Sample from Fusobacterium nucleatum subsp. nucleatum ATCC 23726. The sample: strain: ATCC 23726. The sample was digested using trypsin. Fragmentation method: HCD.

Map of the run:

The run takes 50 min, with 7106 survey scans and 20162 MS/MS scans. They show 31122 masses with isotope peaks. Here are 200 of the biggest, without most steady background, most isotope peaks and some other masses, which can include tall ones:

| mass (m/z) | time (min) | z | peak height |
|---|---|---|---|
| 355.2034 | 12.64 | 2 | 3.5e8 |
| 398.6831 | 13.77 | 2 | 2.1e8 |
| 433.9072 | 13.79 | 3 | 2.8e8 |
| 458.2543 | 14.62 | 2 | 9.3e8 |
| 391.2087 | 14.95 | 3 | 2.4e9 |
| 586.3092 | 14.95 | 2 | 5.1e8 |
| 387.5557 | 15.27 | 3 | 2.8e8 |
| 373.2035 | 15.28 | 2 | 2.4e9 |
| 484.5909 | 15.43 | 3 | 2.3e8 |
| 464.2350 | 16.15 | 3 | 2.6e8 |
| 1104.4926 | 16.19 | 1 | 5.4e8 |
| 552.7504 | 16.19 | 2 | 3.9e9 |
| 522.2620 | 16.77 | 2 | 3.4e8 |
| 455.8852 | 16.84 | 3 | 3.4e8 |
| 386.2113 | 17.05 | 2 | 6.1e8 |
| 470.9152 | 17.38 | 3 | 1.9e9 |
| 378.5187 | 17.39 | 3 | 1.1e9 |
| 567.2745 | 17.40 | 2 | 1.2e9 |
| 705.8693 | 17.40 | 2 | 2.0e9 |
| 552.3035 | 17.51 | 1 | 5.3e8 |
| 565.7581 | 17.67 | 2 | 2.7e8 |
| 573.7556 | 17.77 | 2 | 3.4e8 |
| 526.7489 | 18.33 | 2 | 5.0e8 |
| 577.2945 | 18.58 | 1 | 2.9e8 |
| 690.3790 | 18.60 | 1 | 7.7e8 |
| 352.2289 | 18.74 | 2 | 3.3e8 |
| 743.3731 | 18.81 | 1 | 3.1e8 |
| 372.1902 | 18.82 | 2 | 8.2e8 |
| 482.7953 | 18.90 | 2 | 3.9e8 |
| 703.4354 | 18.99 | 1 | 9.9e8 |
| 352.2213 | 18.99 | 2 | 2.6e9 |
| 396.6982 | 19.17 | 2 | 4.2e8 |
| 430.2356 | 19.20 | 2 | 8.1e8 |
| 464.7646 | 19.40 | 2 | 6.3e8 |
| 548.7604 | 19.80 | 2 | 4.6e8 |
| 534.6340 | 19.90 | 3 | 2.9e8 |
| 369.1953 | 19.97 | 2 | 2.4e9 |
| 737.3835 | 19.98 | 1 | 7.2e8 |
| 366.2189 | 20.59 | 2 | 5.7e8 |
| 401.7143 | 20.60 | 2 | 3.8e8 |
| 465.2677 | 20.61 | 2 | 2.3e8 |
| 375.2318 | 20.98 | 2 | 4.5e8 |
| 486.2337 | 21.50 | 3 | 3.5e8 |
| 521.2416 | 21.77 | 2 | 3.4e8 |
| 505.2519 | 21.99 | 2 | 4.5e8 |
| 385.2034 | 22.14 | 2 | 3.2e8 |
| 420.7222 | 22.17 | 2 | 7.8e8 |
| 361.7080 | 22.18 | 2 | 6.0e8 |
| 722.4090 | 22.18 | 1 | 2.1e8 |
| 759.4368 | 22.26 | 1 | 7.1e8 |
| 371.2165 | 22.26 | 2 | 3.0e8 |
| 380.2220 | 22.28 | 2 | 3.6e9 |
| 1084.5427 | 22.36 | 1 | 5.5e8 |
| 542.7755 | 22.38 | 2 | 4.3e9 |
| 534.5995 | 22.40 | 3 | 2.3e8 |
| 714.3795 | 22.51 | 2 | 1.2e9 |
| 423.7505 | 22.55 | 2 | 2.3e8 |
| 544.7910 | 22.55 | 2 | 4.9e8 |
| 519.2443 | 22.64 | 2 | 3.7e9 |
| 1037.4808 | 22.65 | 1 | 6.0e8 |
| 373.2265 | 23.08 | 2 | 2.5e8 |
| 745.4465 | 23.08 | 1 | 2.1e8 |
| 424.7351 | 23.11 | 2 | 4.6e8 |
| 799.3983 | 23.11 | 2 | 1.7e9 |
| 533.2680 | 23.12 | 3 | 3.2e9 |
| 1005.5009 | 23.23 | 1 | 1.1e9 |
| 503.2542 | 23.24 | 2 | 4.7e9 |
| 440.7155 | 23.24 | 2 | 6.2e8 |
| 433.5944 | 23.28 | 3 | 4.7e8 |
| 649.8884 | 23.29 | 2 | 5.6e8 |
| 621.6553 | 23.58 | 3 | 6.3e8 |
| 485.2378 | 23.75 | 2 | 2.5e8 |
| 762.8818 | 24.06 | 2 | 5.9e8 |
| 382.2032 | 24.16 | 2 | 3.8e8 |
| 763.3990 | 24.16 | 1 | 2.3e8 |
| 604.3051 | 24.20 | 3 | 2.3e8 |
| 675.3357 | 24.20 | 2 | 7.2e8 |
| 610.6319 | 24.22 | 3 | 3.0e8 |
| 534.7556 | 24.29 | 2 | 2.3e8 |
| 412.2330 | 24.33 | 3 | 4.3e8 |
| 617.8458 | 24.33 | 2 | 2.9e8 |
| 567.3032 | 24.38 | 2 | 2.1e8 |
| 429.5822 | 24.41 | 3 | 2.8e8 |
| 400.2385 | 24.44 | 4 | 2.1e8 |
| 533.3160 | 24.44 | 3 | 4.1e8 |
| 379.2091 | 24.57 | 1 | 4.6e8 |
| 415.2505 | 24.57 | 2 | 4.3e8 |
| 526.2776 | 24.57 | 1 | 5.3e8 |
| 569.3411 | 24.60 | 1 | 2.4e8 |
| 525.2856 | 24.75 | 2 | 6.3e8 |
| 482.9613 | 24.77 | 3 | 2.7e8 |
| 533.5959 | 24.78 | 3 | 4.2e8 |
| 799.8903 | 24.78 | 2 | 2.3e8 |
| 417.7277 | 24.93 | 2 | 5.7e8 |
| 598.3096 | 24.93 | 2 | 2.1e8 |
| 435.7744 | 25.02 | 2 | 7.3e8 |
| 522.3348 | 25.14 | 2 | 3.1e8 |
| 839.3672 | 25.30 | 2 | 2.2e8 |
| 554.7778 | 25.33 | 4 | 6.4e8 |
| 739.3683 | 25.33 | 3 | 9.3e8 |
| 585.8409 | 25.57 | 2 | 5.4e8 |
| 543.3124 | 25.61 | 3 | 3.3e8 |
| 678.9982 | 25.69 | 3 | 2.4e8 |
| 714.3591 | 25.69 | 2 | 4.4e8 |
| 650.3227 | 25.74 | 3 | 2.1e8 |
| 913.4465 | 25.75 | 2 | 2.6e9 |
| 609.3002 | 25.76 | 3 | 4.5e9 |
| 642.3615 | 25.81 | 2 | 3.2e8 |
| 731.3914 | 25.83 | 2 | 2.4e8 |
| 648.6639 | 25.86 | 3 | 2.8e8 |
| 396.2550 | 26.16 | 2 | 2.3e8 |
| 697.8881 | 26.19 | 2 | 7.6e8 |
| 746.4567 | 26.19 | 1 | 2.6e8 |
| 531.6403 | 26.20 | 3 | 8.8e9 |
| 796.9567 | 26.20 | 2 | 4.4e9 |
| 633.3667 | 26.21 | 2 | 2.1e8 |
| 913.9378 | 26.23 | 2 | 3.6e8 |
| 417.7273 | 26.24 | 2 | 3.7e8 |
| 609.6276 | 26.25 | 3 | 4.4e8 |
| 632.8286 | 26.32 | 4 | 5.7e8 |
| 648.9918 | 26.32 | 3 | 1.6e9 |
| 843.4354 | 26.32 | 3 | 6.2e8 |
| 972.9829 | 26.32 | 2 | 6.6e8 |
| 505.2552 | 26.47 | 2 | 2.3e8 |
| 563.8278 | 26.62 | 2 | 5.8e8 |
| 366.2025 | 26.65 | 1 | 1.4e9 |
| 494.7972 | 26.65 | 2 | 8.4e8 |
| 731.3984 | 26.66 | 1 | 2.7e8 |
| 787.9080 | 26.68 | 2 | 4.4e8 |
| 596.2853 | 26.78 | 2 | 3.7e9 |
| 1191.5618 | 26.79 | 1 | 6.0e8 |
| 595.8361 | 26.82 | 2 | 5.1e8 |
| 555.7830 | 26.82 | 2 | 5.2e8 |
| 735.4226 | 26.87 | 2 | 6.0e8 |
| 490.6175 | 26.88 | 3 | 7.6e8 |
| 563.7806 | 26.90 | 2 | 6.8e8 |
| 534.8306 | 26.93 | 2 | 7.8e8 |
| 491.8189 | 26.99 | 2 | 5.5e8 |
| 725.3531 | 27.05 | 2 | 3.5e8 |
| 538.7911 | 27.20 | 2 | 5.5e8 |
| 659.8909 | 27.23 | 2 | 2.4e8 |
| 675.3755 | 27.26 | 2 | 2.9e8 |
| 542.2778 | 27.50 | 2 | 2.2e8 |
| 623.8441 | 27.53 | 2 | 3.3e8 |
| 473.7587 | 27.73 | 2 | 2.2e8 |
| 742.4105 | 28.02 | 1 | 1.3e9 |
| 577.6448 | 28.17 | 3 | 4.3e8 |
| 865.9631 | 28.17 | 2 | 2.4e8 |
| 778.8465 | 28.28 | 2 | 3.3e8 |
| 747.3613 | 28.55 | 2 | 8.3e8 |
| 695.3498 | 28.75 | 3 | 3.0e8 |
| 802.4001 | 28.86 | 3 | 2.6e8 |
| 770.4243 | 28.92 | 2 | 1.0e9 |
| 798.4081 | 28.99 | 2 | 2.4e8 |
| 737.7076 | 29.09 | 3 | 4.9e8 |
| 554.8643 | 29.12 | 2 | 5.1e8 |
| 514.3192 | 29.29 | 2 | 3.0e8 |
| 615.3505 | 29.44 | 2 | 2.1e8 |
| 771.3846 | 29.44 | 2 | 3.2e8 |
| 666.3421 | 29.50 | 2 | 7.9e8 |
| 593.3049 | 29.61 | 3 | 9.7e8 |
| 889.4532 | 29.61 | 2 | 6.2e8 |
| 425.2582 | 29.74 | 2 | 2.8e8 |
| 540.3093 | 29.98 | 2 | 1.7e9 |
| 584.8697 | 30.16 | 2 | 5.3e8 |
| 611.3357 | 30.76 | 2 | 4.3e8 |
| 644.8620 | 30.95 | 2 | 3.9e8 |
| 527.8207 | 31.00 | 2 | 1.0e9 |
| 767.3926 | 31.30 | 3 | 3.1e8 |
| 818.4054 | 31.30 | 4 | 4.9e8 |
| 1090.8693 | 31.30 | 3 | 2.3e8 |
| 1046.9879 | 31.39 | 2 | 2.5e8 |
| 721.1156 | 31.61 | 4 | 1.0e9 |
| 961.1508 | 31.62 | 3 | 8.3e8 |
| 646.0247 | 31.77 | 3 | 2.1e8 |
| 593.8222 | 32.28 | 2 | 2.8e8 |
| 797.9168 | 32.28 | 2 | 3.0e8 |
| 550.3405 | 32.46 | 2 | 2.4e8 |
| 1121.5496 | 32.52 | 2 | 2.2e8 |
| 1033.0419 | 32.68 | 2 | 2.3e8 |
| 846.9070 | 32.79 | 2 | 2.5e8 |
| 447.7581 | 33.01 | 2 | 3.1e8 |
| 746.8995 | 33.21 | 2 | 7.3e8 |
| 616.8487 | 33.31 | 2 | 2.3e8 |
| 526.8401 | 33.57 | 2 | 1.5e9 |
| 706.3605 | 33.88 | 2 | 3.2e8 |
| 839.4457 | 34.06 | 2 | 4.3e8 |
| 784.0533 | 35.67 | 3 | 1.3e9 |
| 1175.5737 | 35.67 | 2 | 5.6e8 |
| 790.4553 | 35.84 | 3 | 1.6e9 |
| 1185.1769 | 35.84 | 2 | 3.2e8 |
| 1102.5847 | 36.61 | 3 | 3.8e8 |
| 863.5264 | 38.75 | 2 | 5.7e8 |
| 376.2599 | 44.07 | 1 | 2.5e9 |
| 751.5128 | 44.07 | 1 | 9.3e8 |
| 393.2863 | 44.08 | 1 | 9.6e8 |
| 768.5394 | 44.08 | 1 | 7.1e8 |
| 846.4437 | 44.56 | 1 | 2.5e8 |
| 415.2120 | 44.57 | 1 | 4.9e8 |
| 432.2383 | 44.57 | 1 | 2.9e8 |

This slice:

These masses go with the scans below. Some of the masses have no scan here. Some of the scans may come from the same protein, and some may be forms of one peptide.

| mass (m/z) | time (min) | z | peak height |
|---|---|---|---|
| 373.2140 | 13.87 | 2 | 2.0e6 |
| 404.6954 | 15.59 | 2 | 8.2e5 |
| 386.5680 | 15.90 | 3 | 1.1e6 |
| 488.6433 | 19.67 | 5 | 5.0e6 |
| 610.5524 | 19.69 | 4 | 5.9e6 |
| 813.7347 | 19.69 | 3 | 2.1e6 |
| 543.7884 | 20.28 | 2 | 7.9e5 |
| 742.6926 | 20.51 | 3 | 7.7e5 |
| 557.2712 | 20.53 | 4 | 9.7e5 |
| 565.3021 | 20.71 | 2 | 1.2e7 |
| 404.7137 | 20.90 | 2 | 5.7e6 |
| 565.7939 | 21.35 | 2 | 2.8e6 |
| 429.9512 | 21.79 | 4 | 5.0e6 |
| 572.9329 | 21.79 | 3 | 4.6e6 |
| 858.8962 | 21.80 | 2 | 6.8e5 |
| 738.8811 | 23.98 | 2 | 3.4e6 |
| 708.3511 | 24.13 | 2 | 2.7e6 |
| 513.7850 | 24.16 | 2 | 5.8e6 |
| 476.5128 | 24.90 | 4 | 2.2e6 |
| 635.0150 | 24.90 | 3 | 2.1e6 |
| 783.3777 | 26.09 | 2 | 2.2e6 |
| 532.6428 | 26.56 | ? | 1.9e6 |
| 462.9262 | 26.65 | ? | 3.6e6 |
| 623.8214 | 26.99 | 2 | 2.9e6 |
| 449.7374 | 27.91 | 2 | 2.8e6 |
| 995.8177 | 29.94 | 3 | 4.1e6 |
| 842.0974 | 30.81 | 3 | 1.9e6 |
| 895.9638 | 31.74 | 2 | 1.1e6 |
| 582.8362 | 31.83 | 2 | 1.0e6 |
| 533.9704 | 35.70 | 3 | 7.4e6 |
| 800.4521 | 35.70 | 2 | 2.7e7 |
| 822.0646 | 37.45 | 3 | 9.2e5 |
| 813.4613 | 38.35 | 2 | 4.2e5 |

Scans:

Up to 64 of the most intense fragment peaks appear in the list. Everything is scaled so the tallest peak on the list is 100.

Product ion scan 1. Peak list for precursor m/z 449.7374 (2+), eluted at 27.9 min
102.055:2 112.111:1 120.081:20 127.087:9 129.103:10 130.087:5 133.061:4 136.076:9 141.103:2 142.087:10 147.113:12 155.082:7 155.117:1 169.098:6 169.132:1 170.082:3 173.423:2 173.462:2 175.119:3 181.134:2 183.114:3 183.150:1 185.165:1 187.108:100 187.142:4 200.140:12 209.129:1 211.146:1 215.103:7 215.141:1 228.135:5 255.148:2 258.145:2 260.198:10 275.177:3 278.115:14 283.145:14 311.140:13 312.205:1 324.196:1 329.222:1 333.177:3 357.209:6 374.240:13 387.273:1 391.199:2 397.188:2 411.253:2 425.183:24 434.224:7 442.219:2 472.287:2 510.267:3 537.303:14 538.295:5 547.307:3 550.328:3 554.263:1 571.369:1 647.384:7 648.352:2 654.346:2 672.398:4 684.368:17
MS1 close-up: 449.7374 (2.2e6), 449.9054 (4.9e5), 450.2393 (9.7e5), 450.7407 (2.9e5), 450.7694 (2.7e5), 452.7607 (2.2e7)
Shortlist:
1. DVFYNIK [0.95]
Source protein: Enolase (eno, Q8RI55)
Fragment matches: imm(F) (120.081), y1-H2O+ (129.103), y1-NH3+ (130.087), imm(Y) (136.076), y1+ (147.113), a2+ (187.108), NI-CO internal (200.140), b2+ (215.103), NI internal (228.135), y2+ (260.198), YN internal (278.115), FY-CO internal (283.145), FY internal (311.140), y3+ (374.240), YNI internal (391.199), FYN internal (425.183), y4+ (537.303), y5+ (684.368)

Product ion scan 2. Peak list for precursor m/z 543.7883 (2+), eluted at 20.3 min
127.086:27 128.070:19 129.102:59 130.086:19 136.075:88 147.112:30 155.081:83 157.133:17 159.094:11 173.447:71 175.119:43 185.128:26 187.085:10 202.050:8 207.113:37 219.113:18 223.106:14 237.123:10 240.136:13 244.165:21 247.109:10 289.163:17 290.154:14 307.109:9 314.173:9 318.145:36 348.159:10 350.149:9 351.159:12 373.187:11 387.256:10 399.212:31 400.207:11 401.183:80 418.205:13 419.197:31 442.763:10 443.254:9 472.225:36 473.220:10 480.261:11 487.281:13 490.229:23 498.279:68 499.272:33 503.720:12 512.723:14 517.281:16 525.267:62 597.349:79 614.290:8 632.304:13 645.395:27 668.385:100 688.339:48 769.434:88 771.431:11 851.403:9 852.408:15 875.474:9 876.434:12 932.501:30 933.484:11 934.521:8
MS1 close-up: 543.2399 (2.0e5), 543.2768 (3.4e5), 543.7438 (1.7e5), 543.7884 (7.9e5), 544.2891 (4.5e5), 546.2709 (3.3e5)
Shortlist:
1. [Delta:H(2)C(2)]-AGYTAVVSHR [0.90]
Source protein: Enolase (eno, Q8RI55)
Fragment matches: a2+ (127.086), imm(Y) (136.075), b2+ (155.081), y1+ (175.119), a3+ (290.154), b3+ (318.145), y3+ (399.212), b4-H2O+ (401.183), b4+ (419.197), b5-H2O+ (472.225), y4-H2O+ (480.261), b5+ (490.229), y4+ (498.279), y5+ (597.349), y6+ (668.385), y7+ (769.434), y8+ (932.501)

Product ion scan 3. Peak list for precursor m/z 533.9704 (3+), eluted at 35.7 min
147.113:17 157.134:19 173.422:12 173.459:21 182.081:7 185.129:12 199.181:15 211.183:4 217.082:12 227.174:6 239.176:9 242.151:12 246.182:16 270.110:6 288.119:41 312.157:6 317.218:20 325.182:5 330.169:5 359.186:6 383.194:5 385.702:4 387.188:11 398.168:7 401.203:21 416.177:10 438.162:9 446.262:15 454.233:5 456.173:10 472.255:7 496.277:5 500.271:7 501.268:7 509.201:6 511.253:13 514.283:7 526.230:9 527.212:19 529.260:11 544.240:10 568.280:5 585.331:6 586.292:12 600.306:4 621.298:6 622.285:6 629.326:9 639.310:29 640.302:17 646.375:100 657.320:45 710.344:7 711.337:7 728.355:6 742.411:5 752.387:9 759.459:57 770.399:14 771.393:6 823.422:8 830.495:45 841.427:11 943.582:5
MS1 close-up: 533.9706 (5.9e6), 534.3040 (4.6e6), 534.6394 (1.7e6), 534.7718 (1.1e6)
Shortlist:
1. IQGTEGALALISEAVK [0.99]
Source protein: Enolase (eno, Q8RI55)
Fragment matches: y1+ (147.113), AL-CO internal (157.134), AL internal (185.129), LI-CO internal (199.181), SE internal (217.082), LI internal (227.174), b2+ (242.151), y2+ (246.182), GTE-H2O internal (270.110), GTE internal (288.119), y3+ (317.218), b4-NH3+ (383.194), SEAV internal (387.188), ISEA internal (401.203), QGTE internal (416.177), y4+ (446.262), y15+++ (496.277), a5+ (501.268), b5-H2O+ (511.253), b5+ (529.260), b6-H2O+ (568.280), b6+ (586.292), a7+ (629.326), b7-H2O+ (639.310), b7-NH3+ (640.302), y6+ (646.375), b7+ (657.320), a8+ (742.411), b8-H2O+ (752.387), y7+ (759.459), b8+ (770.399), b9-H2O+ (823.422), y8+ (830.495), y9+ (943.582)

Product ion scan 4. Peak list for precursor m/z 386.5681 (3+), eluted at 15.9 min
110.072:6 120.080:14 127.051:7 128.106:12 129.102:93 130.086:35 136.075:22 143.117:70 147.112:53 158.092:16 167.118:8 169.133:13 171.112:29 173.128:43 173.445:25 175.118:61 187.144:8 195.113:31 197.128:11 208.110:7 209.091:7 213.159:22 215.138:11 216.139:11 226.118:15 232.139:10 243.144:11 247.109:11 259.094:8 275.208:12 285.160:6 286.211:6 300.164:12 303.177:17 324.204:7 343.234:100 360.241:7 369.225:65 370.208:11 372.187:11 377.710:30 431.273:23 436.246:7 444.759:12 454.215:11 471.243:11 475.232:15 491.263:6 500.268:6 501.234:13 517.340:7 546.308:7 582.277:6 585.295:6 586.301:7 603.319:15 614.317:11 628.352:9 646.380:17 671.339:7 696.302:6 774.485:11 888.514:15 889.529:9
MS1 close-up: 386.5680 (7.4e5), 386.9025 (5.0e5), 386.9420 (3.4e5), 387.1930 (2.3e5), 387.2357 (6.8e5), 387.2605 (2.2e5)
Shortlist:
1. VAVNKEEIKK [0.99]
Source protein: MORN repeat protein (HMPREF0397_2086, D5RFV1)
Fragment matches: y1-H2O+ (129.102), y1-NH3+ (130.086), a2+ (143.117), y1+ (147.112), b2+ (171.112), y2+ (275.208), NKE internal (372.187), y7-NH3++ (436.246), y7++ (444.759), KEEI internal (500.268), NKEE internal (501.234), y4+ (517.340), y5+ (646.380), y6+ (774.485), y7+ (888.514)

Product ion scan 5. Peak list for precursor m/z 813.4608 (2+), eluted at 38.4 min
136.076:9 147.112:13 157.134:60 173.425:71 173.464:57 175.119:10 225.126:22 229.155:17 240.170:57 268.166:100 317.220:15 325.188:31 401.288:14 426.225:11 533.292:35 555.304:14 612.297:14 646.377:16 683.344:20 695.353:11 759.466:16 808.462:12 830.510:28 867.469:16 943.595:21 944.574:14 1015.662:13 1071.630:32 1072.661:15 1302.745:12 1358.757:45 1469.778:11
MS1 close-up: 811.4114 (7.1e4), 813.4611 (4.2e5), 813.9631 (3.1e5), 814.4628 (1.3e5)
Compared with scan 3, this peptide measures about 26.02 Da heavier. Shared peaks include that scan's y1+, y3+, y6+, y7+, y8+ and y9+. Shifted by that mass: scan 3's b2+ to 268.166, b6+ to 612.297, b7+ to 683.344.
Shortlist:
1. [Delta:H(2)C(2)]-IQGTEGALALISEAVK [0.90]
Source protein: Enolase (eno, Q8RI55)
Fragment matches: y1+ (147.112), y2-NH3+ (229.155), a2+ (240.170), b2+ (268.166), y3+ (317.220), b3+ (325.188), y5+ (533.292), b6+ (612.297), y6+ (646.377), b7+ (683.344), y7+ (759.466), y8+ (830.510), b9+ (867.469), y9+ (943.595), y11+ (1071.630), y14+ (1358.757), y15-NH3+ (1469.778)

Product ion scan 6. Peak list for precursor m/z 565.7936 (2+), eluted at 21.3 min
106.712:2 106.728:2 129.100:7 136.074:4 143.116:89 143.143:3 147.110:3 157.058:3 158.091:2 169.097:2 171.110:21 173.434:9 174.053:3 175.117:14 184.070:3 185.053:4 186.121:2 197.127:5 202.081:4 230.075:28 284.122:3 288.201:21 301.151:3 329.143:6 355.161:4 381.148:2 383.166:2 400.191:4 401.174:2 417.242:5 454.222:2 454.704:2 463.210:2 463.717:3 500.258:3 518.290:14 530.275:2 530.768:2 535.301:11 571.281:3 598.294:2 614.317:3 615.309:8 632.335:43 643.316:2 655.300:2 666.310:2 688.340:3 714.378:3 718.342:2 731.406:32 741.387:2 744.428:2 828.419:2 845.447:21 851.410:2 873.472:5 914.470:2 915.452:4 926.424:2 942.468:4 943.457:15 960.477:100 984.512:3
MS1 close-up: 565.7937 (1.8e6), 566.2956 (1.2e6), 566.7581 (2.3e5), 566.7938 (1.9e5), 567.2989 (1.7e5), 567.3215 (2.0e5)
Shortlist:
1. AVN[Deamidated]NVNTEIR [0.99]
Source protein: Enolase (eno, Q8RI55)
Fragment matches: a2+ (143.116), y1-NH3+ (158.091), b2+ (171.110), y1+ (175.117), N[Deamidated]N-CO internal (202.081), N[Deamidated]N internal (230.075), y2+ (288.201), VN[Deamidated]N internal (329.143), y3+ (417.242), y4+ (518.290), y9++ (530.275), y5-H2O+ (614.317), y5-NH3+ (615.309), y5+ (632.335), y6-NH3+ (714.378), y6+ (731.406), y7-NH3+ (828.419), y7+ (845.447), y8-H2O+ (942.468), y8-NH3+ (943.457), y8+ (960.477)

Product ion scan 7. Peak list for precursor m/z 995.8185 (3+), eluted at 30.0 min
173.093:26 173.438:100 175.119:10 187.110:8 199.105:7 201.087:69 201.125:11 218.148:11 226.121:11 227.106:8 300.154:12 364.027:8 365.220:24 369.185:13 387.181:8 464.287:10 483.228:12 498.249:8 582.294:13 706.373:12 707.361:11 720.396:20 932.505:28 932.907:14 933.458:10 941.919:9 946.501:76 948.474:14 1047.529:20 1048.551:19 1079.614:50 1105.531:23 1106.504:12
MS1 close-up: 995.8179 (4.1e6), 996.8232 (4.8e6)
Shortlist:
1. AEVSYDNLGRPQISFNM[Oxidation]TPEGAQVFAK [0.90]
Source protein: Protein translocase subunit SecD (secD, D5RBP1)
Fragment matches: a2+ (173.093), TP internal (199.105), b2+ (201.087), y2-NH3+ (201.125), y2+ (218.148), b3+ (300.154), y3+ (365.220), b4+ (387.181), y4+ (464.287), y7+ (720.396), y9+ (946.501), y10+ (1047.529), b10+ (1105.531)

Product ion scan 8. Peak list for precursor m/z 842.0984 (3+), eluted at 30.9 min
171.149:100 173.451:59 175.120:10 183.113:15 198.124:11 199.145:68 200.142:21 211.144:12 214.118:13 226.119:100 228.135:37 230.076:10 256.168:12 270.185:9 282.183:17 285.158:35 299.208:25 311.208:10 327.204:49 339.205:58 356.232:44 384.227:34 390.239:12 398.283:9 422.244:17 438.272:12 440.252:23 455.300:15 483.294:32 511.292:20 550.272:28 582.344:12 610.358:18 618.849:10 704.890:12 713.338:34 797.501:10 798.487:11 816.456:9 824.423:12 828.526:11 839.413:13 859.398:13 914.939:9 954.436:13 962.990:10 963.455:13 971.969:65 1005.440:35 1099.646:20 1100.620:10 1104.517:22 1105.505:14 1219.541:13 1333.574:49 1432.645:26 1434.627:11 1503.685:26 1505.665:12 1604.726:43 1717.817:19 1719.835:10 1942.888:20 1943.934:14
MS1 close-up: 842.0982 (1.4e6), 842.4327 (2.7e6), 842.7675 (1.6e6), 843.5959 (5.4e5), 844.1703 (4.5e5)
Shortlist:
1. VVAGVGVPQLTAVNDVYEYC[Carbamidomethyl]KDK [0.99]
Source protein: Inosine-5'-monophosphate dehydrogenase (guaB, D5RBF8)
Fragment matches: a2+ (171.149), PQ-CO internal (198.124), b2+ (199.145), VN internal (214.118), PQ internal (226.119), VAG internal (228.135), ND internal (230.076), VGV internal (256.168), b3+ (270.185), AVN internal (285.158), a4+ (299.208), b4+ (327.204), PQL internal (339.205), y3+ (390.239), VPQL internal (438.272), PQLT internal (440.252), a6+ (455.300), b6+ (483.294), PQLTA internal (511.292), y4+ (550.272), PQLTAV internal (610.358), y5+ (713.338), y14++ (859.398), y15-NH3++ (914.939), y16-NH3++ (963.455), y16++ (971.969), y7+ (1005.440), y8+ (1104.517), y9+ (1219.541), y10+ (1333.574), y11+ (1432.645), y12+ (1503.685), y13+ (1604.726), y14+ (1717.817), y16+ (1942.888)

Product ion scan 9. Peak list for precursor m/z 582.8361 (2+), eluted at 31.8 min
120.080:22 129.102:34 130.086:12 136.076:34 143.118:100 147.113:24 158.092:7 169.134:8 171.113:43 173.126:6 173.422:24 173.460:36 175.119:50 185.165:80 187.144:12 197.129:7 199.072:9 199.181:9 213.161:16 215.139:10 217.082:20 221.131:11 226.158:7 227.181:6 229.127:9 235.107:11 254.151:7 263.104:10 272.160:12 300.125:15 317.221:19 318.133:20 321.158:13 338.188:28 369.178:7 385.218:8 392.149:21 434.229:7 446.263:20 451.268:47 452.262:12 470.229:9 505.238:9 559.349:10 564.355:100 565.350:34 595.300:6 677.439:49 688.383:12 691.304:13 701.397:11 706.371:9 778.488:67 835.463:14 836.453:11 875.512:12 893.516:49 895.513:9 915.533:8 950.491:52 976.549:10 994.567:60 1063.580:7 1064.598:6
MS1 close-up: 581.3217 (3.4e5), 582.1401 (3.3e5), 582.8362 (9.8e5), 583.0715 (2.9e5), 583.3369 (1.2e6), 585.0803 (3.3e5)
Shortlist:
1. GLTDTIILYR [0.99]
Source protein: MORN repeat protein (HMPREF0397_2086, D5RFV1)
Fragment matches: imm(Y) (136.076), a2+ (143.118), y1-NH3+ (158.092), b2+ (171.113), y1+ (175.119), LT-CO internal (187.144), LT-H2O internal (197.129), TD-H2O internal (199.072), LT internal (215.139), TD internal (217.082), b3-H2O+ (254.151), b3+ (272.160), TDT internal (318.133), y2-NH3+ (321.158), y2+ (338.188), b4-H2O+ (369.178), y3+ (451.268), b5-H2O+ (470.229), y4+ (564.355), y5+ (677.439), y6+ (778.488), y7-H2O+ (875.512), y7+ (893.516), y8-H2O+ (976.549), y8+ (994.567)

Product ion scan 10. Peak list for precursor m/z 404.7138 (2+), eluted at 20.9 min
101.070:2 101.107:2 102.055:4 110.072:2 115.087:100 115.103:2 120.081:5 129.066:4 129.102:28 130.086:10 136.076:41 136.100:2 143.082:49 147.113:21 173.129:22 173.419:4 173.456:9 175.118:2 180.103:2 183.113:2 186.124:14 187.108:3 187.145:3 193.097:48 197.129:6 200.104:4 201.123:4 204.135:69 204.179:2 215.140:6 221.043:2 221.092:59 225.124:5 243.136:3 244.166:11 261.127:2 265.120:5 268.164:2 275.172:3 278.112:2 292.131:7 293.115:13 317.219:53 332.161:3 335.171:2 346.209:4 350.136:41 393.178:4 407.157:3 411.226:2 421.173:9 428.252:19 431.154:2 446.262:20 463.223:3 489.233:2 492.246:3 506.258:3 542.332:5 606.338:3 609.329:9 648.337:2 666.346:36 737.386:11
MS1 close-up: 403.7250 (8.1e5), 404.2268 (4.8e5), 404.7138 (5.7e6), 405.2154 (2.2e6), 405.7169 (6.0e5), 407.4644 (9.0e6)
Shortlist:
1. AAGYELGK [0.99]
Source protein: Enolase (eno, Q8RI55)
Fragment matches: AG-CO internal (101.070), imm(K) (101.107), imm(E) (102.055), a2+ (115.087), AG internal (129.066), y1-H2O+ (129.102), y1-NH3+ (130.086), imm(Y) (136.076), b2+ (143.082), y1+ (147.113), y2-H2O+ (186.124), y2-NH3+ (187.108), GY-CO internal (193.097), b3+ (200.104), y2+ (204.135), EL-CO internal (215.140), GY internal (221.092), EL-H2O internal (225.124), EL internal (243.136), YE-CO internal (265.120), AGY internal (292.131), YE internal (293.115), y3+ (317.219), GYE internal (350.136), AGYE internal (421.173), y4-H2O+ (428.252), y4+ (446.262), GYEL internal (463.223), y5+ (609.329), y6-H2O+ (648.337), y6+ (666.346), y7+ (737.386)

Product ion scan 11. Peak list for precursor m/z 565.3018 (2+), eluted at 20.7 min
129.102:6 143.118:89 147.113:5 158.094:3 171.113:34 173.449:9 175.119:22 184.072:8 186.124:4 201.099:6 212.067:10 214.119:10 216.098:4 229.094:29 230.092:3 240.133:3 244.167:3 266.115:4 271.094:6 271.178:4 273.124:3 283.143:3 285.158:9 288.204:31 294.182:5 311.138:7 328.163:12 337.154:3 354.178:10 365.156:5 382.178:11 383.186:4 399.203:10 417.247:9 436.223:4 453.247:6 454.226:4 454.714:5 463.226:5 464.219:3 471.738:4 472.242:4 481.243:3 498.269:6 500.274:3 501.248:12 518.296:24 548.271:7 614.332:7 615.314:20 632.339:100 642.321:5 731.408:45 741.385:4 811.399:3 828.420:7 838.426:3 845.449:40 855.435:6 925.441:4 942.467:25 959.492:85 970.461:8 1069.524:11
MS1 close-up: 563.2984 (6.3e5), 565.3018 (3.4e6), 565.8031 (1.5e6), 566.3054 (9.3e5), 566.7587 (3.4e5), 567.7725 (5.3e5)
Compared with scan 6, this peptide measures about 0.98 Da lighter. The peaks in common include scan 6's b2+, y1+, y2+, y3+, y4+, y5+, y6+ and y7+. Moved by the same mass: scan 6's y8+ to 959.492.
Shortlist:
1. AVNNVNTEIR [0.99]
Source protein: Enolase (eno, Q8RI55)
Fragment matches: a2+ (143.118), y1-NH3+ (158.094), b2+ (171.113), y1+ (175.119), VN-CO internal (186.124), NN-CO internal (201.099), VN internal (214.119), NT internal (216.098), NN internal (229.094), y2-NH3+ (271.178), b3+ (285.158), y2+ (288.204), VNN internal (328.163), b4-NH3+ (382.178), b4+ (399.203), y3+ (417.247), y8-NH3++ (471.738), y8-NH3++ 13C (472.242), b5-NH3+ (481.243), b5+ (498.269), y4+ (518.296), y5-H2O+ (614.332), y5-NH3+ (615.314), y5+ (632.339), y6+ (731.408), y7-NH3+ (828.420), y7+ (845.449), y8-NH3+ (942.467), y8+ (959.492)

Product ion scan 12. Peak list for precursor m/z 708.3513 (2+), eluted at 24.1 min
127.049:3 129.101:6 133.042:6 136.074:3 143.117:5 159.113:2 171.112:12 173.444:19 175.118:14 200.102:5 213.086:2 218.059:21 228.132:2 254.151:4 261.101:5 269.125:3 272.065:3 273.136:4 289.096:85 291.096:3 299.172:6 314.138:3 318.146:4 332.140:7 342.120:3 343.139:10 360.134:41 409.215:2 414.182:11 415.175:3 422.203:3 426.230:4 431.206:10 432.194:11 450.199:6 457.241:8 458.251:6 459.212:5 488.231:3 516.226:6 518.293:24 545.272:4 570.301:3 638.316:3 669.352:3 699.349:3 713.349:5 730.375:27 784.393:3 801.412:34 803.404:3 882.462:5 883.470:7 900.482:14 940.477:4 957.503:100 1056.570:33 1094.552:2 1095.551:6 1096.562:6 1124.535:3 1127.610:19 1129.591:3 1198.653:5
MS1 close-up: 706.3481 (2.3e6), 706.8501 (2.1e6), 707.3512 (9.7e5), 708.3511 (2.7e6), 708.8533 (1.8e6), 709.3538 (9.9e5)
Shortlist:
1. C[Carbamidomethyl]GAAVGVAPDTIER [0.99]
Source protein: Inosine-5'-monophosphate dehydrogenase (guaB, D5RBF8)
Fragment matches: a1+ (133.042), AV-CO internal (143.117), AV internal (171.112), y1+ (175.118), GAA internal (200.102), PD internal (213.086), b2+ (218.059), a3+ (261.101), b3+ (289.096), GAAV internal (299.172), a4+ (332.140), b4-H2O+ (342.120), b4+ (360.134), DTIE internal (459.212), a6+ (488.231), b6+ (516.226), y4+ (518.293), precursor-H2O++ (699.349), y6-NH3+ (713.349), y6+ (730.375), y7-NH3+ (784.393), y7+ (801.412), y8-H2O+ (882.462), y8+ (900.482), y9-NH3+ (940.477), y9+ (957.503), y10+ (1056.570), y11+ (1127.610), y12+ (1198.653)

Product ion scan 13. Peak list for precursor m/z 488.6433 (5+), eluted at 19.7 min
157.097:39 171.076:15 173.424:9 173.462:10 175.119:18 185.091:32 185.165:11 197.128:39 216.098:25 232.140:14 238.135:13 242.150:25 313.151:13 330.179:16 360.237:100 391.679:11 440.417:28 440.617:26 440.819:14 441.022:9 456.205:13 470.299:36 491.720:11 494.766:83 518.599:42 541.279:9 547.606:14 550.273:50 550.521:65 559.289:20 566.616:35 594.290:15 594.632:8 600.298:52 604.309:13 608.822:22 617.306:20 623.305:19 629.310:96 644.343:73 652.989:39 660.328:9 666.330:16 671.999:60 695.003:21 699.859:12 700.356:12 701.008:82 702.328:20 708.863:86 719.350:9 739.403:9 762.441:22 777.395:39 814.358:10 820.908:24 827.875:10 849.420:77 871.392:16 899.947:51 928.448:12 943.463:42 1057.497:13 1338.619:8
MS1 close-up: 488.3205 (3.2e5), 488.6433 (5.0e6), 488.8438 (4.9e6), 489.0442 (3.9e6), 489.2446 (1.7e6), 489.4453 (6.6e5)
Shortlist:
1. AAVPSGASTGSHEAVELRDEDKGR [0.99]
Source protein: Enolase (eno, Q8RI55)
Fragment matches: PS-CO internal (157.097), y1+ (175.119), PS internal (185.091), VP internal (197.128), SGA internal (216.098), y2+ (232.140), y4++ (238.135), b3+ (242.150), PSGA internal (313.151), y8+++ (330.179), y3+ (360.237), y21^5 (440.417), y21^5 13C (440.617), y21^5 13C2 (440.819), y21^5 13C3 (441.022), y8++ (494.766), y13+++ (518.599), y14+++ (547.606), y9++ (559.289), y15+++ (566.616), y16+++ (600.298), y5+ (604.309), y10++ (608.822), y17+++ (629.310), y11++ (644.343), y18+++ (652.989), y19+++ (671.999), y12-H2O++ (699.859), y12-NH3++ (700.356), y20+++ (701.008), y12++ (708.863), y13++ (777.395), y14++ (820.908), y15++ (849.420), y16++ (899.947), y17++ (943.463)

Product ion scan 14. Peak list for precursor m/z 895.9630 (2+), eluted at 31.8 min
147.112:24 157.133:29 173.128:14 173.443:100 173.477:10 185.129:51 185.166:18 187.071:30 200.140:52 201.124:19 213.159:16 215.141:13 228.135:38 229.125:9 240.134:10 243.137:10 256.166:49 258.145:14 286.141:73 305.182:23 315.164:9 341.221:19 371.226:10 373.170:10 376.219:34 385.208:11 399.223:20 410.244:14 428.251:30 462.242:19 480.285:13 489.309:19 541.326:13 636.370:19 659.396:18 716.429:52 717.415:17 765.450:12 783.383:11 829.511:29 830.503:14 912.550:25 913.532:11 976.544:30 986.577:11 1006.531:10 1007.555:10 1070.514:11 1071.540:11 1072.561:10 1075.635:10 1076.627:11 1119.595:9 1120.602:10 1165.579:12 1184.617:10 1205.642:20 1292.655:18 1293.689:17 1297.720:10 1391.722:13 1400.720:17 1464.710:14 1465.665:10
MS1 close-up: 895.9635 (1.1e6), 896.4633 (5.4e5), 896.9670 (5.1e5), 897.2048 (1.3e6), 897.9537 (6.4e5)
Shortlist:
1. ALAAGGDC[Carbamidomethyl]VM[Oxidation]LGGLLAGTK [0.99]
Source protein: Inosine-5'-monophosphate dehydrogenase (guaB, D5RBF8)
Fragment matches: y1+ (147.112), a2+ (157.133), b2+ (185.129), LGG internal (228.135), b3+ (256.166), y3+ (305.182), LGGL internal (341.221), y4+ (376.219), y5+ (489.309), y8+ (716.429), y9+ (829.511), y10-CH4SO+ (912.550), y10+ (976.544), y11+ (1075.635), y15-CH4SO+ (1400.720), y15+ (1464.710)

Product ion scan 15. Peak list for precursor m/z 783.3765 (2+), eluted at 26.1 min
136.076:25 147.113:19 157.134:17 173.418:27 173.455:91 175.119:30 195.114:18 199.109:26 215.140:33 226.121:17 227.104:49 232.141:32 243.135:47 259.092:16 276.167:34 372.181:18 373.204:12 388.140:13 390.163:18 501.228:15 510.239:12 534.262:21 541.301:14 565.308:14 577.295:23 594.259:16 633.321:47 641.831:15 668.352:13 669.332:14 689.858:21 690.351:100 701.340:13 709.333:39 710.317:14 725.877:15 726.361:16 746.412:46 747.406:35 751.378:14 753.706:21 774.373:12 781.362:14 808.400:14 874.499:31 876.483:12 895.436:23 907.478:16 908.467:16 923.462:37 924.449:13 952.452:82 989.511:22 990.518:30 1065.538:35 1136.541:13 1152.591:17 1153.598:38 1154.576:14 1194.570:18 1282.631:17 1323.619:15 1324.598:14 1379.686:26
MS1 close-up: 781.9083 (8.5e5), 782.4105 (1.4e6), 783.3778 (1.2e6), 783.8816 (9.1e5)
Shortlist:
1. IEEELGSVAQYN[Deamidated]GR [0.95]
Source protein: Enolase (eno, Q8RI55)
Fragment matches: imm(Y) (136.076), y1+ (175.119), a2+ (215.140), y2+ (232.141), b2+ (243.135), b3+ (372.181), EEE internal (388.140), b4+ (501.228), y4+ (510.239), y6+ (709.333), precursor-H2O++ (774.373), y7+ (808.400), y8+ (895.436), y9+ (952.452), y10+ (1065.538), y11+ (1194.570), y12+ (1323.619)

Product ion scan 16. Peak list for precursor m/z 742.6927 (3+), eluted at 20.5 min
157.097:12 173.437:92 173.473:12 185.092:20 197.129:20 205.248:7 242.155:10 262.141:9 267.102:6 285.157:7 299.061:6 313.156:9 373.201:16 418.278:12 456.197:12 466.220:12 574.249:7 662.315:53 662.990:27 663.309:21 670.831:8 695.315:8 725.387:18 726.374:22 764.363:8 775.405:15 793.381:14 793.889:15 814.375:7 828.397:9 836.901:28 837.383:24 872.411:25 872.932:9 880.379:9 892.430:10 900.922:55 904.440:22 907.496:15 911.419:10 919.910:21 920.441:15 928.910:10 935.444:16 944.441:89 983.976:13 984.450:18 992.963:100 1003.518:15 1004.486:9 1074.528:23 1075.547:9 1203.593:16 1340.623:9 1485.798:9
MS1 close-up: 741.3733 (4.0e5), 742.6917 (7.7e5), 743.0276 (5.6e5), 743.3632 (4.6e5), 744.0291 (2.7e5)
Relative to scan 13, the neutral mass is about 213.12 Da lighter. Moved by the same mass, divided by the ion's charge: scan 13's y13++ to 670.831 (y11++ here), y16++ to 793.381 (y14++ here), y17++ to 836.901 (y15++ here).
Shortlist:
1. AAVPSGASTGSHEAVELRDEDK [0.99]
Source protein: Enolase (eno, Q8RI55)
Fragment matches: PS-CO internal (157.097), PS internal (185.092), VP internal (197.129), y2+ (262.141), y5+ (662.315), y11++ (670.831), y6+ (775.405), y14++ (793.381), y14++ 13C (793.889), y15++ (836.901), y16++ (872.411), y17++ (900.922), y7+ (904.440), y18-H2O++ (935.444), y18++ (944.441), y19-H2O++ (983.976), y19-NH3++ (984.450), y19++ (992.963), y8+ (1003.518), y9+ (1074.528), y10+ (1203.593), y11+ (1340.623)

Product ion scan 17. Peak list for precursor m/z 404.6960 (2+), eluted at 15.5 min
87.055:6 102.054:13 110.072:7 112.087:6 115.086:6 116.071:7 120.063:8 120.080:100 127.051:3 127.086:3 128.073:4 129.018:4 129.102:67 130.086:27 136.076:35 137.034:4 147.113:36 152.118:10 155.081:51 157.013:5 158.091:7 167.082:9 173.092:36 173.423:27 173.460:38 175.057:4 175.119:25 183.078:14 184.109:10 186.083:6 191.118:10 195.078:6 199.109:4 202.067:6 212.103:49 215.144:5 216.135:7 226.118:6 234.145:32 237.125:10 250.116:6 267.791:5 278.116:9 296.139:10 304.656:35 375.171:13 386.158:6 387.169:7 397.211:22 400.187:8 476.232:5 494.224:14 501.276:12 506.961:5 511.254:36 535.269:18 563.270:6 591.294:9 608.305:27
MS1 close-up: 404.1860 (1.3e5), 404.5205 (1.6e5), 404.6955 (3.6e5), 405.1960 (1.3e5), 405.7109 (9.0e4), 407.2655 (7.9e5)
Shortlist:
1. EAPNYSK [0.90]
Source protein: Inosine-5'-monophosphate dehydrogenase (guaB, D5RBF8)
Fragment matches: imm(N) (87.055), a1+ (102.054), y1-H2O+ (129.102), y1-NH3+ (130.086), imm(Y) (136.076), y1+ (147.113), a2+ (173.092), b2-H2O+ (183.078), y2-H2O+ (216.135), y2+ (234.145), y5-NH3++ (296.139), y5++ (304.656), y3+ (397.211), y4-NH3+ (494.224), y4+ (511.254), y5+ (608.305)

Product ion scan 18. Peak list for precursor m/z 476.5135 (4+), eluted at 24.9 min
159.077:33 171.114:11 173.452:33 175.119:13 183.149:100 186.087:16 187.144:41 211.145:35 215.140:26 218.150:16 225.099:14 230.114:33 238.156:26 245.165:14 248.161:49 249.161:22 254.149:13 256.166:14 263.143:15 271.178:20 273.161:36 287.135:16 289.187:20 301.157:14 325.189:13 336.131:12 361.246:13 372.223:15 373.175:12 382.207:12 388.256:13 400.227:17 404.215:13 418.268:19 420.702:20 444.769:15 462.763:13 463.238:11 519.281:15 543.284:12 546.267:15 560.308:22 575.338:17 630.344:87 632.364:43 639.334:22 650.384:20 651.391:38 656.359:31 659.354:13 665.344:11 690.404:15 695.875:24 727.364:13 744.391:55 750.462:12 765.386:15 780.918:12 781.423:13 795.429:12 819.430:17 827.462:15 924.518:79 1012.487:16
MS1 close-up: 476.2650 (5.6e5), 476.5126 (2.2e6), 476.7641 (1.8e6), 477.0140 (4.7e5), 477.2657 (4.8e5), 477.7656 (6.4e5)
Shortlist:
1. ITGAGLIESHPHDITITK [0.99]
Source protein: Inosine-5'-monophosphate dehydrogenase (guaB, D5RBF8)
Fragment matches: GAG internal (186.087), a2+ (187.144), b2+ (215.140), TGA internal (230.114), y2+ (248.161), b3-H2O+ (254.149), TGAG internal (287.135), b4-H2O+ (325.189), y3+ (361.246), b5-H2O+ (382.207), y8++ (462.763), y11++ (639.334), y6+ (690.404), y12++ (695.875), y14++ (780.918), y14++ 13C (781.423), b16-H2O++ (819.430), y7+ (827.462), y8+ (924.518)

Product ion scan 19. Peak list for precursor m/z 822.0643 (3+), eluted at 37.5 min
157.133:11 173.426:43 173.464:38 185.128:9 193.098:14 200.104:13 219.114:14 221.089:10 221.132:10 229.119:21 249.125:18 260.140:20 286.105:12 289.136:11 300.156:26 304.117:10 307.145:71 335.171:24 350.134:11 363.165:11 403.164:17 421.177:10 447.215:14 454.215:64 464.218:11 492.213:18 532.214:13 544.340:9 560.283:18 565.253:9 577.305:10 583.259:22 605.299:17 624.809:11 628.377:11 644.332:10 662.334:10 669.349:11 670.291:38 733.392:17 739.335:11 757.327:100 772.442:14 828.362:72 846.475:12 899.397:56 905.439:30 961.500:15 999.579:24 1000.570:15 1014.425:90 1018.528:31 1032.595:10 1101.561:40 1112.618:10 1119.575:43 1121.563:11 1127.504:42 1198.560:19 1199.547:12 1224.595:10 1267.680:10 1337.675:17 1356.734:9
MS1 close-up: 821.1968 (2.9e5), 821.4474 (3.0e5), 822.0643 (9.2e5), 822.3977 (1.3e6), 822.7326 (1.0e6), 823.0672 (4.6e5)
Shortlist:
1. AAGYELGKDITFALDAASSEFC[Carbamidomethyl]K [0.99]
Source protein: Enolase (eno, Q8RI55)
Fragment matches: AL-CO internal (157.133), AL internal (185.128), b3+ (200.104), FA internal (219.114), TF-CO internal (221.132), DI internal (229.119), TF internal (249.125), SSE-H2O internal (286.105), y2-H2O+ (289.136), ELG internal (300.156), SSE internal (304.117), y2+ (307.145), a4+ (335.171), GYE internal (350.134), b4+ (363.165), AGYE internal (421.177), y3+ (454.215), a5+ (464.218), b5+ (492.213), b11++ (560.283), y4-H2O+ (565.253), a6+ (577.305), y4+ (583.259), b6+ (605.299), b12-H2O++ (624.809), b13++ (669.349), y5+ (670.291), y6+ (757.327), y7+ (828.362), y8+ (899.397), b9+ (905.439), y9+ (1014.425), b10+ (1018.528), b11-H2O+ (1101.561), b11+ (1119.575), y10+ (1127.504), y11+ (1198.560), b13+ (1337.675)

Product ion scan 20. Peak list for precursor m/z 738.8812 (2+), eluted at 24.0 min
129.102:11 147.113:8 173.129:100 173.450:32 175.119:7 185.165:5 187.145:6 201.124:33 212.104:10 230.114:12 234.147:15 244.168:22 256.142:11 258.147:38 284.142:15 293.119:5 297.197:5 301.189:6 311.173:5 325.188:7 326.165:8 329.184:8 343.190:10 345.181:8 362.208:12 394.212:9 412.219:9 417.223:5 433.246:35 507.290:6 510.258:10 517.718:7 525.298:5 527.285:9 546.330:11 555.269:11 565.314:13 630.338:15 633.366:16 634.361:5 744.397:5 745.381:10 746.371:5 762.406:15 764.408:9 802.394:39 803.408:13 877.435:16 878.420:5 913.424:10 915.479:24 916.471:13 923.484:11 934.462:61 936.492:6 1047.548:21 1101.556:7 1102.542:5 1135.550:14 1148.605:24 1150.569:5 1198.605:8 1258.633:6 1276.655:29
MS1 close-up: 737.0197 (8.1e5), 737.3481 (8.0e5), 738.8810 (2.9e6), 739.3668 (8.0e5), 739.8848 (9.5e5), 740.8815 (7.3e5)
Shortlist:
1. TVGATLGDESIAQSK [0.99]
Source protein: Protein translocase subunit SecD (secD, D5RBP1)
Fragment matches: y1-H2O+ (129.102), y1+ (147.113), a2+ (173.129), b2+ (201.124), GAT-H2O internal (212.104), GAT internal (230.114), y2+ (234.147), b3+ (258.147), a4+ (301.189), b4-H2O+ (311.173), b4+ (329.184), y3-NH3+ (345.181), y3+ (362.208), b5-H2O+ (412.219), y4+ (433.246), y5+ (546.330), y6+ (633.366), y7-H2O+ (744.397), y7-NH3+ (745.381), y7+ (762.406), y8+ (877.435), b10-H2O+ (913.424), y9+ (934.462), y10+ (1047.548), y11+ (1148.605), y13-H2O+ (1258.633), y13+ (1276.655)

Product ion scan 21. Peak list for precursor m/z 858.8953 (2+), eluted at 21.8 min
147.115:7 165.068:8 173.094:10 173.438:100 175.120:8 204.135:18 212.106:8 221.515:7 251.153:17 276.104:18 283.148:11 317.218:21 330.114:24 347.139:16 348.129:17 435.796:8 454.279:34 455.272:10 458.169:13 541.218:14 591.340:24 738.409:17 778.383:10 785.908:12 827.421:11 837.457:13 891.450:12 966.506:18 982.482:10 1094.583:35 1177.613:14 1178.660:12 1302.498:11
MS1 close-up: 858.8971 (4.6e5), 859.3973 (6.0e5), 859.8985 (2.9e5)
Shortlist:
1. EAM[Oxidation]QM[Oxidation]GAEVFHHLGK [0.99]
Source protein: Enolase (eno, Q8RI55)
Fragment matches: y1+ (147.115), a2+ (173.094), y2+ (204.135), HL internal (251.153), M[Oxidation]Q internal (276.104), y3+ (317.218), b3-H2O+ (330.114), AM[Oxidation]Q internal (347.139), b3+ (348.129), y4+ (454.279), b4-H2O+ (458.169), y5+ (591.340), y6+ (738.409), y7+ (837.457), y8+ (966.506), y10+ (1094.583), y11-CH4SO+ (1177.613)

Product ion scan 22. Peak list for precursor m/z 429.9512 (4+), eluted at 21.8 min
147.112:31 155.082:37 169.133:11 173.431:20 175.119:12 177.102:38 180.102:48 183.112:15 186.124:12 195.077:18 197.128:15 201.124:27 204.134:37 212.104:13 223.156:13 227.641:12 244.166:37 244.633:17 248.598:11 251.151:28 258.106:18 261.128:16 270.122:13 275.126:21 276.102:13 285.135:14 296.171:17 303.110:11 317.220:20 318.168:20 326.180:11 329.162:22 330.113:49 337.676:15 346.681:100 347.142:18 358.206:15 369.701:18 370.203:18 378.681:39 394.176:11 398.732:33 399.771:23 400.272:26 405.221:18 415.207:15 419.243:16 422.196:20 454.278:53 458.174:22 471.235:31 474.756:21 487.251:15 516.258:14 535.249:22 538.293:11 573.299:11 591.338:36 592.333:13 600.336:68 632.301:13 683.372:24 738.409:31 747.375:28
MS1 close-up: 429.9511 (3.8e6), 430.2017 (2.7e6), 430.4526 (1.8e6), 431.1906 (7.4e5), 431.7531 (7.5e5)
Same neutral mass as scan 21, at another charge and at about the same time. The peaks in common include that scan's y1+, y2+, y3+, y4+, y5+ and y6+.
Shortlist:
1. EAM[Oxidation]QM[Oxidation]GAEVFHHLGK [0.99]
Source protein: Enolase (eno, Q8RI55)
Fragment matches: y1+ (147.112), y2-H2O+ (186.124), y2+ (204.134), y4++ (227.641), M[Oxidation]GA internal (276.102), y5++ (296.171), y3+ (317.220), b3-H2O+ (330.113), AM[Oxidation]Q internal (347.142), y6++ (369.701), y7++ (419.243), FHH internal (422.196), y4+ (454.278), b4-H2O+ (458.174), y8-H2O++ (474.756), y5+ (591.338), y6+ (738.409)

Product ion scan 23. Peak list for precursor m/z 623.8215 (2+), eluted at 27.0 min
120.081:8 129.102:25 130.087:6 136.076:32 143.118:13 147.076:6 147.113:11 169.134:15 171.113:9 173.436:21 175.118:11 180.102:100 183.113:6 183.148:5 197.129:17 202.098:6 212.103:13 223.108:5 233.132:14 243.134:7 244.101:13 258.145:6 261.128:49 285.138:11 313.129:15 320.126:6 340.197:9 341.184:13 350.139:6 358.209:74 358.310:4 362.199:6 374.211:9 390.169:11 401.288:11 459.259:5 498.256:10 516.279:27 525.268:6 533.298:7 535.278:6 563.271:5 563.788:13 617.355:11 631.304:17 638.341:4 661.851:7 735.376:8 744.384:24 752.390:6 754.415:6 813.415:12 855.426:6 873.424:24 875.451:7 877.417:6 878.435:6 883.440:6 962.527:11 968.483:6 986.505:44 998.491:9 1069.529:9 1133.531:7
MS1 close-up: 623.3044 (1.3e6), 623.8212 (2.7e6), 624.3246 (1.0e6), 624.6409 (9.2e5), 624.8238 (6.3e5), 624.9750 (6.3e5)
Shortlist:
1. IM[Oxidation]LELDGTPNK [0.99]
Source protein: a variant or close relative of Enolase (eno, Q8RI55)
Fragment matches: y1-H2O+ (129.102), y1-NH3+ (130.087), y1+ (147.113), b2-CH4SO+ (197.129), a2+ (233.132), b2+ (261.128), y3-H2O+ (340.197), y3-NH3+ (341.184), y3+ (358.209), b3+ (374.211), M[Oxidation]LE internal (390.169), y4+ (459.259), y5+ (516.279), y6+ (631.304), y7+ (744.384), y8-H2O+ (855.426), y8+ (873.424), b9-H2O+ (968.483), b9+ (986.505), y10+ (1133.531)

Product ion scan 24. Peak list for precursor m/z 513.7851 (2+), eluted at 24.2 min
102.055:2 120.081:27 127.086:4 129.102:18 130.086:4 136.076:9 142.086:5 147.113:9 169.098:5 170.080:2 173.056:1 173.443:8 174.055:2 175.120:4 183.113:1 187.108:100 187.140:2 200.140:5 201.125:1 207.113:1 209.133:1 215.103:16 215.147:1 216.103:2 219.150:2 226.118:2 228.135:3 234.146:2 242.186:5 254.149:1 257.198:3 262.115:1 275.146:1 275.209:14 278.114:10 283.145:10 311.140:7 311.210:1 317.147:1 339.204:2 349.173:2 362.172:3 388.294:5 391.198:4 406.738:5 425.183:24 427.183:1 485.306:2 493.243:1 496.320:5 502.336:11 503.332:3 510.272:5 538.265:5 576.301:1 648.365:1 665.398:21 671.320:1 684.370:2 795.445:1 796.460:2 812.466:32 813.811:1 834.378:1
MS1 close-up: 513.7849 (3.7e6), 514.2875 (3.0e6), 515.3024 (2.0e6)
Relative to scan 1, the neutral mass is about 128.10 Da heavier. Recurring here: that scan's b2+ and y1+. Shifted by that mass: scan 1's y2+ to 388.294 (y3+ here), y3+ to 502.336 (y4+ here), y4+ to 665.398 (y5+ here), y5+ to 812.466 (y6+ here).
Shortlist:
1. DVFYNIKK [0.99]
Source protein: Enolase (eno, Q8RI55)
Fragment matches: imm(F) (120.081), y1-H2O+ (129.102), y1-NH3+ (130.086), imm(Y) (136.076), y1+ (147.113), a2+ (187.108), NI-CO internal (200.140), b2+ (215.103), NI internal (228.135), IK internal (242.186), y2-H2O+ (257.198), y2+ (275.209), YN internal (278.114), FY-CO internal (283.145), FY internal (311.140), b3+ (362.172), y3+ (388.294), YNI internal (391.198), y6++ (406.738), FYN internal (425.183), y4-NH3+ (485.306), y4+ (502.336), FYNI internal (538.265), y5+ (665.398), y6-NH3+ (795.445), y6+ (812.466)

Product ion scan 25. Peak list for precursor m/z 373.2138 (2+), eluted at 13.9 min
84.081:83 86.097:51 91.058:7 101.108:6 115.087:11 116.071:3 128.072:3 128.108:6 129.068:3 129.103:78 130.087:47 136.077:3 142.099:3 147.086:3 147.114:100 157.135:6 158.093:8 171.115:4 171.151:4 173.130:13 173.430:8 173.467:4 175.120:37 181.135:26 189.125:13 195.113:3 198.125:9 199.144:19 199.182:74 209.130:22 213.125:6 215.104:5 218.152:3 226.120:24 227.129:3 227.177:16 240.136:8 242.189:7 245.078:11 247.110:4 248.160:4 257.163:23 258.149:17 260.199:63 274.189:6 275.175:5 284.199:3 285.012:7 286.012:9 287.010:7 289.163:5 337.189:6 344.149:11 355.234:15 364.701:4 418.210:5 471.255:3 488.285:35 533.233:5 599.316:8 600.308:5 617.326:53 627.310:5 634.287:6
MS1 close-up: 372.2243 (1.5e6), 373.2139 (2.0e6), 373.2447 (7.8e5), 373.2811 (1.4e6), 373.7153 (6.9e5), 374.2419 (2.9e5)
Shortlist: no confident match

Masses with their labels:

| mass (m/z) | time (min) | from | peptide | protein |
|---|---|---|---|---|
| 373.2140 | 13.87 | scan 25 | unknown | - |
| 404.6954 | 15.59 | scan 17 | EAPNYSK | guaB |
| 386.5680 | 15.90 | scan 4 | VAVNKEEIKK | MORN repeat protein (D5RFV1) |
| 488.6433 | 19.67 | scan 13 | AAVPSGASTGSHEAVELRDEDKGR | eno |
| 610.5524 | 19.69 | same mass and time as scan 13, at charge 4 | AAVPSGASTGSHEAVELRDEDKGR | eno |
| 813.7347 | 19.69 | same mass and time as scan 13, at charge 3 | AAVPSGASTGSHEAVELRDEDKGR | eno |
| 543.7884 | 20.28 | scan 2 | [Delta:H(2)C(2)]-AGYTAVVSHR | eno |
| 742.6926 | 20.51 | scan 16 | AAVPSGASTGSHEAVELRDEDK | eno |
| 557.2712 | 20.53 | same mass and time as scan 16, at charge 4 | AAVPSGASTGSHEAVELRDEDK | eno |
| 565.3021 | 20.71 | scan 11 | AVNNVNTEIR | eno |
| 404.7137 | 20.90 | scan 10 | AAGYELGK | eno |
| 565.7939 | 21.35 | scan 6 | AVN[Deamidated]NVNTEIR | eno |
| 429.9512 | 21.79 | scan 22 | EAM[Oxidation]QM[Oxidation]GAEVFHHLGK | eno |
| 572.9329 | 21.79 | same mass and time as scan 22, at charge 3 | EAM[Oxidation]QM[Oxidation]GAEVFHHLGK | eno |
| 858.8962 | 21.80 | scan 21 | EAM[Oxidation]QM[Oxidation]GAEVFHHLGK | eno |
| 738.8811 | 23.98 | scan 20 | TVGATLGDESIAQSK | secD |
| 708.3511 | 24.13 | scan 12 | C[Carbamidomethyl]GAAVGVAPDTIER | guaB |
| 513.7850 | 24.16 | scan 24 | DVFYNIKK | eno |
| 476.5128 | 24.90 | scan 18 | ITGAGLIESHPHDITITK | guaB |
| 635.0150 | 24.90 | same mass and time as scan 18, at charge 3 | ITGAGLIESHPHDITITK | guaB |
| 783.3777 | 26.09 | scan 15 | IEEELGSVAQYN[Deamidated]GR | eno |
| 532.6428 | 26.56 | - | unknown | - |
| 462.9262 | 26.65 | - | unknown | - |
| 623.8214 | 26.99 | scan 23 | IM[Oxidation]LELDGTPNK | a variant or close relative of eno |
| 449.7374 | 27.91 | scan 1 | DVFYNIK | eno |
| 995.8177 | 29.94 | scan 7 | AEVSYDNLGRPQISFNM[Oxidation]TPEGAQVFAK | secD |
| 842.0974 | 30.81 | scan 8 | VVAGVGVPQLTAVNDVYEYC[Carbamidomethyl]KDK | guaB |
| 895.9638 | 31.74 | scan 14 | ALAAGGDC[Carbamidomethyl]VM[Oxidation]LGGLLAGTK | guaB |
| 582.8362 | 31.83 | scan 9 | GLTDTIILYR | MORN repeat protein (D5RFV1) |
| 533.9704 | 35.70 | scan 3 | IQGTEGALALISEAVK | eno |
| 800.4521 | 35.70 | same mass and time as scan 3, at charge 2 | IQGTEGALALISEAVK | eno |
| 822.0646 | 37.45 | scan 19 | AAGYELGKDITFALDAASSEFC[Carbamidomethyl]K | eno |
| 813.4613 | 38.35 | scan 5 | [Delta:H(2)C(2)]-IQGTEGALALISEAVK | eno |

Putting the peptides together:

- Scans 1, 2, 3, 5, 6, 10, 11, 13, 15, 16, 19, 21, 22, 23 and 24: 12 peptides of Enolase (eno, Q8RI55) or of its close relatives.
- Scans 4 and 9: 2 peptides of MORN repeat protein (HMPREF0397_2086, D5RFV1). These scans cover residues 102-111 and 207-216 of its 329 residues.
- Scans 7 and 20: 2 peptides of Protein translocase subunit SecD (secD, D5RBP1). These scans cover residues 135-161 and 228-242 of its 411 residues.
- Scans 8, 12, 14, 17 and 18: 5 peptides of Inosine-5'-monophosphate dehydrogenase (guaB, D5RBF8). These scans cover residues 220-233, 309-331, 350-368 and 463-487 of its 487 residues.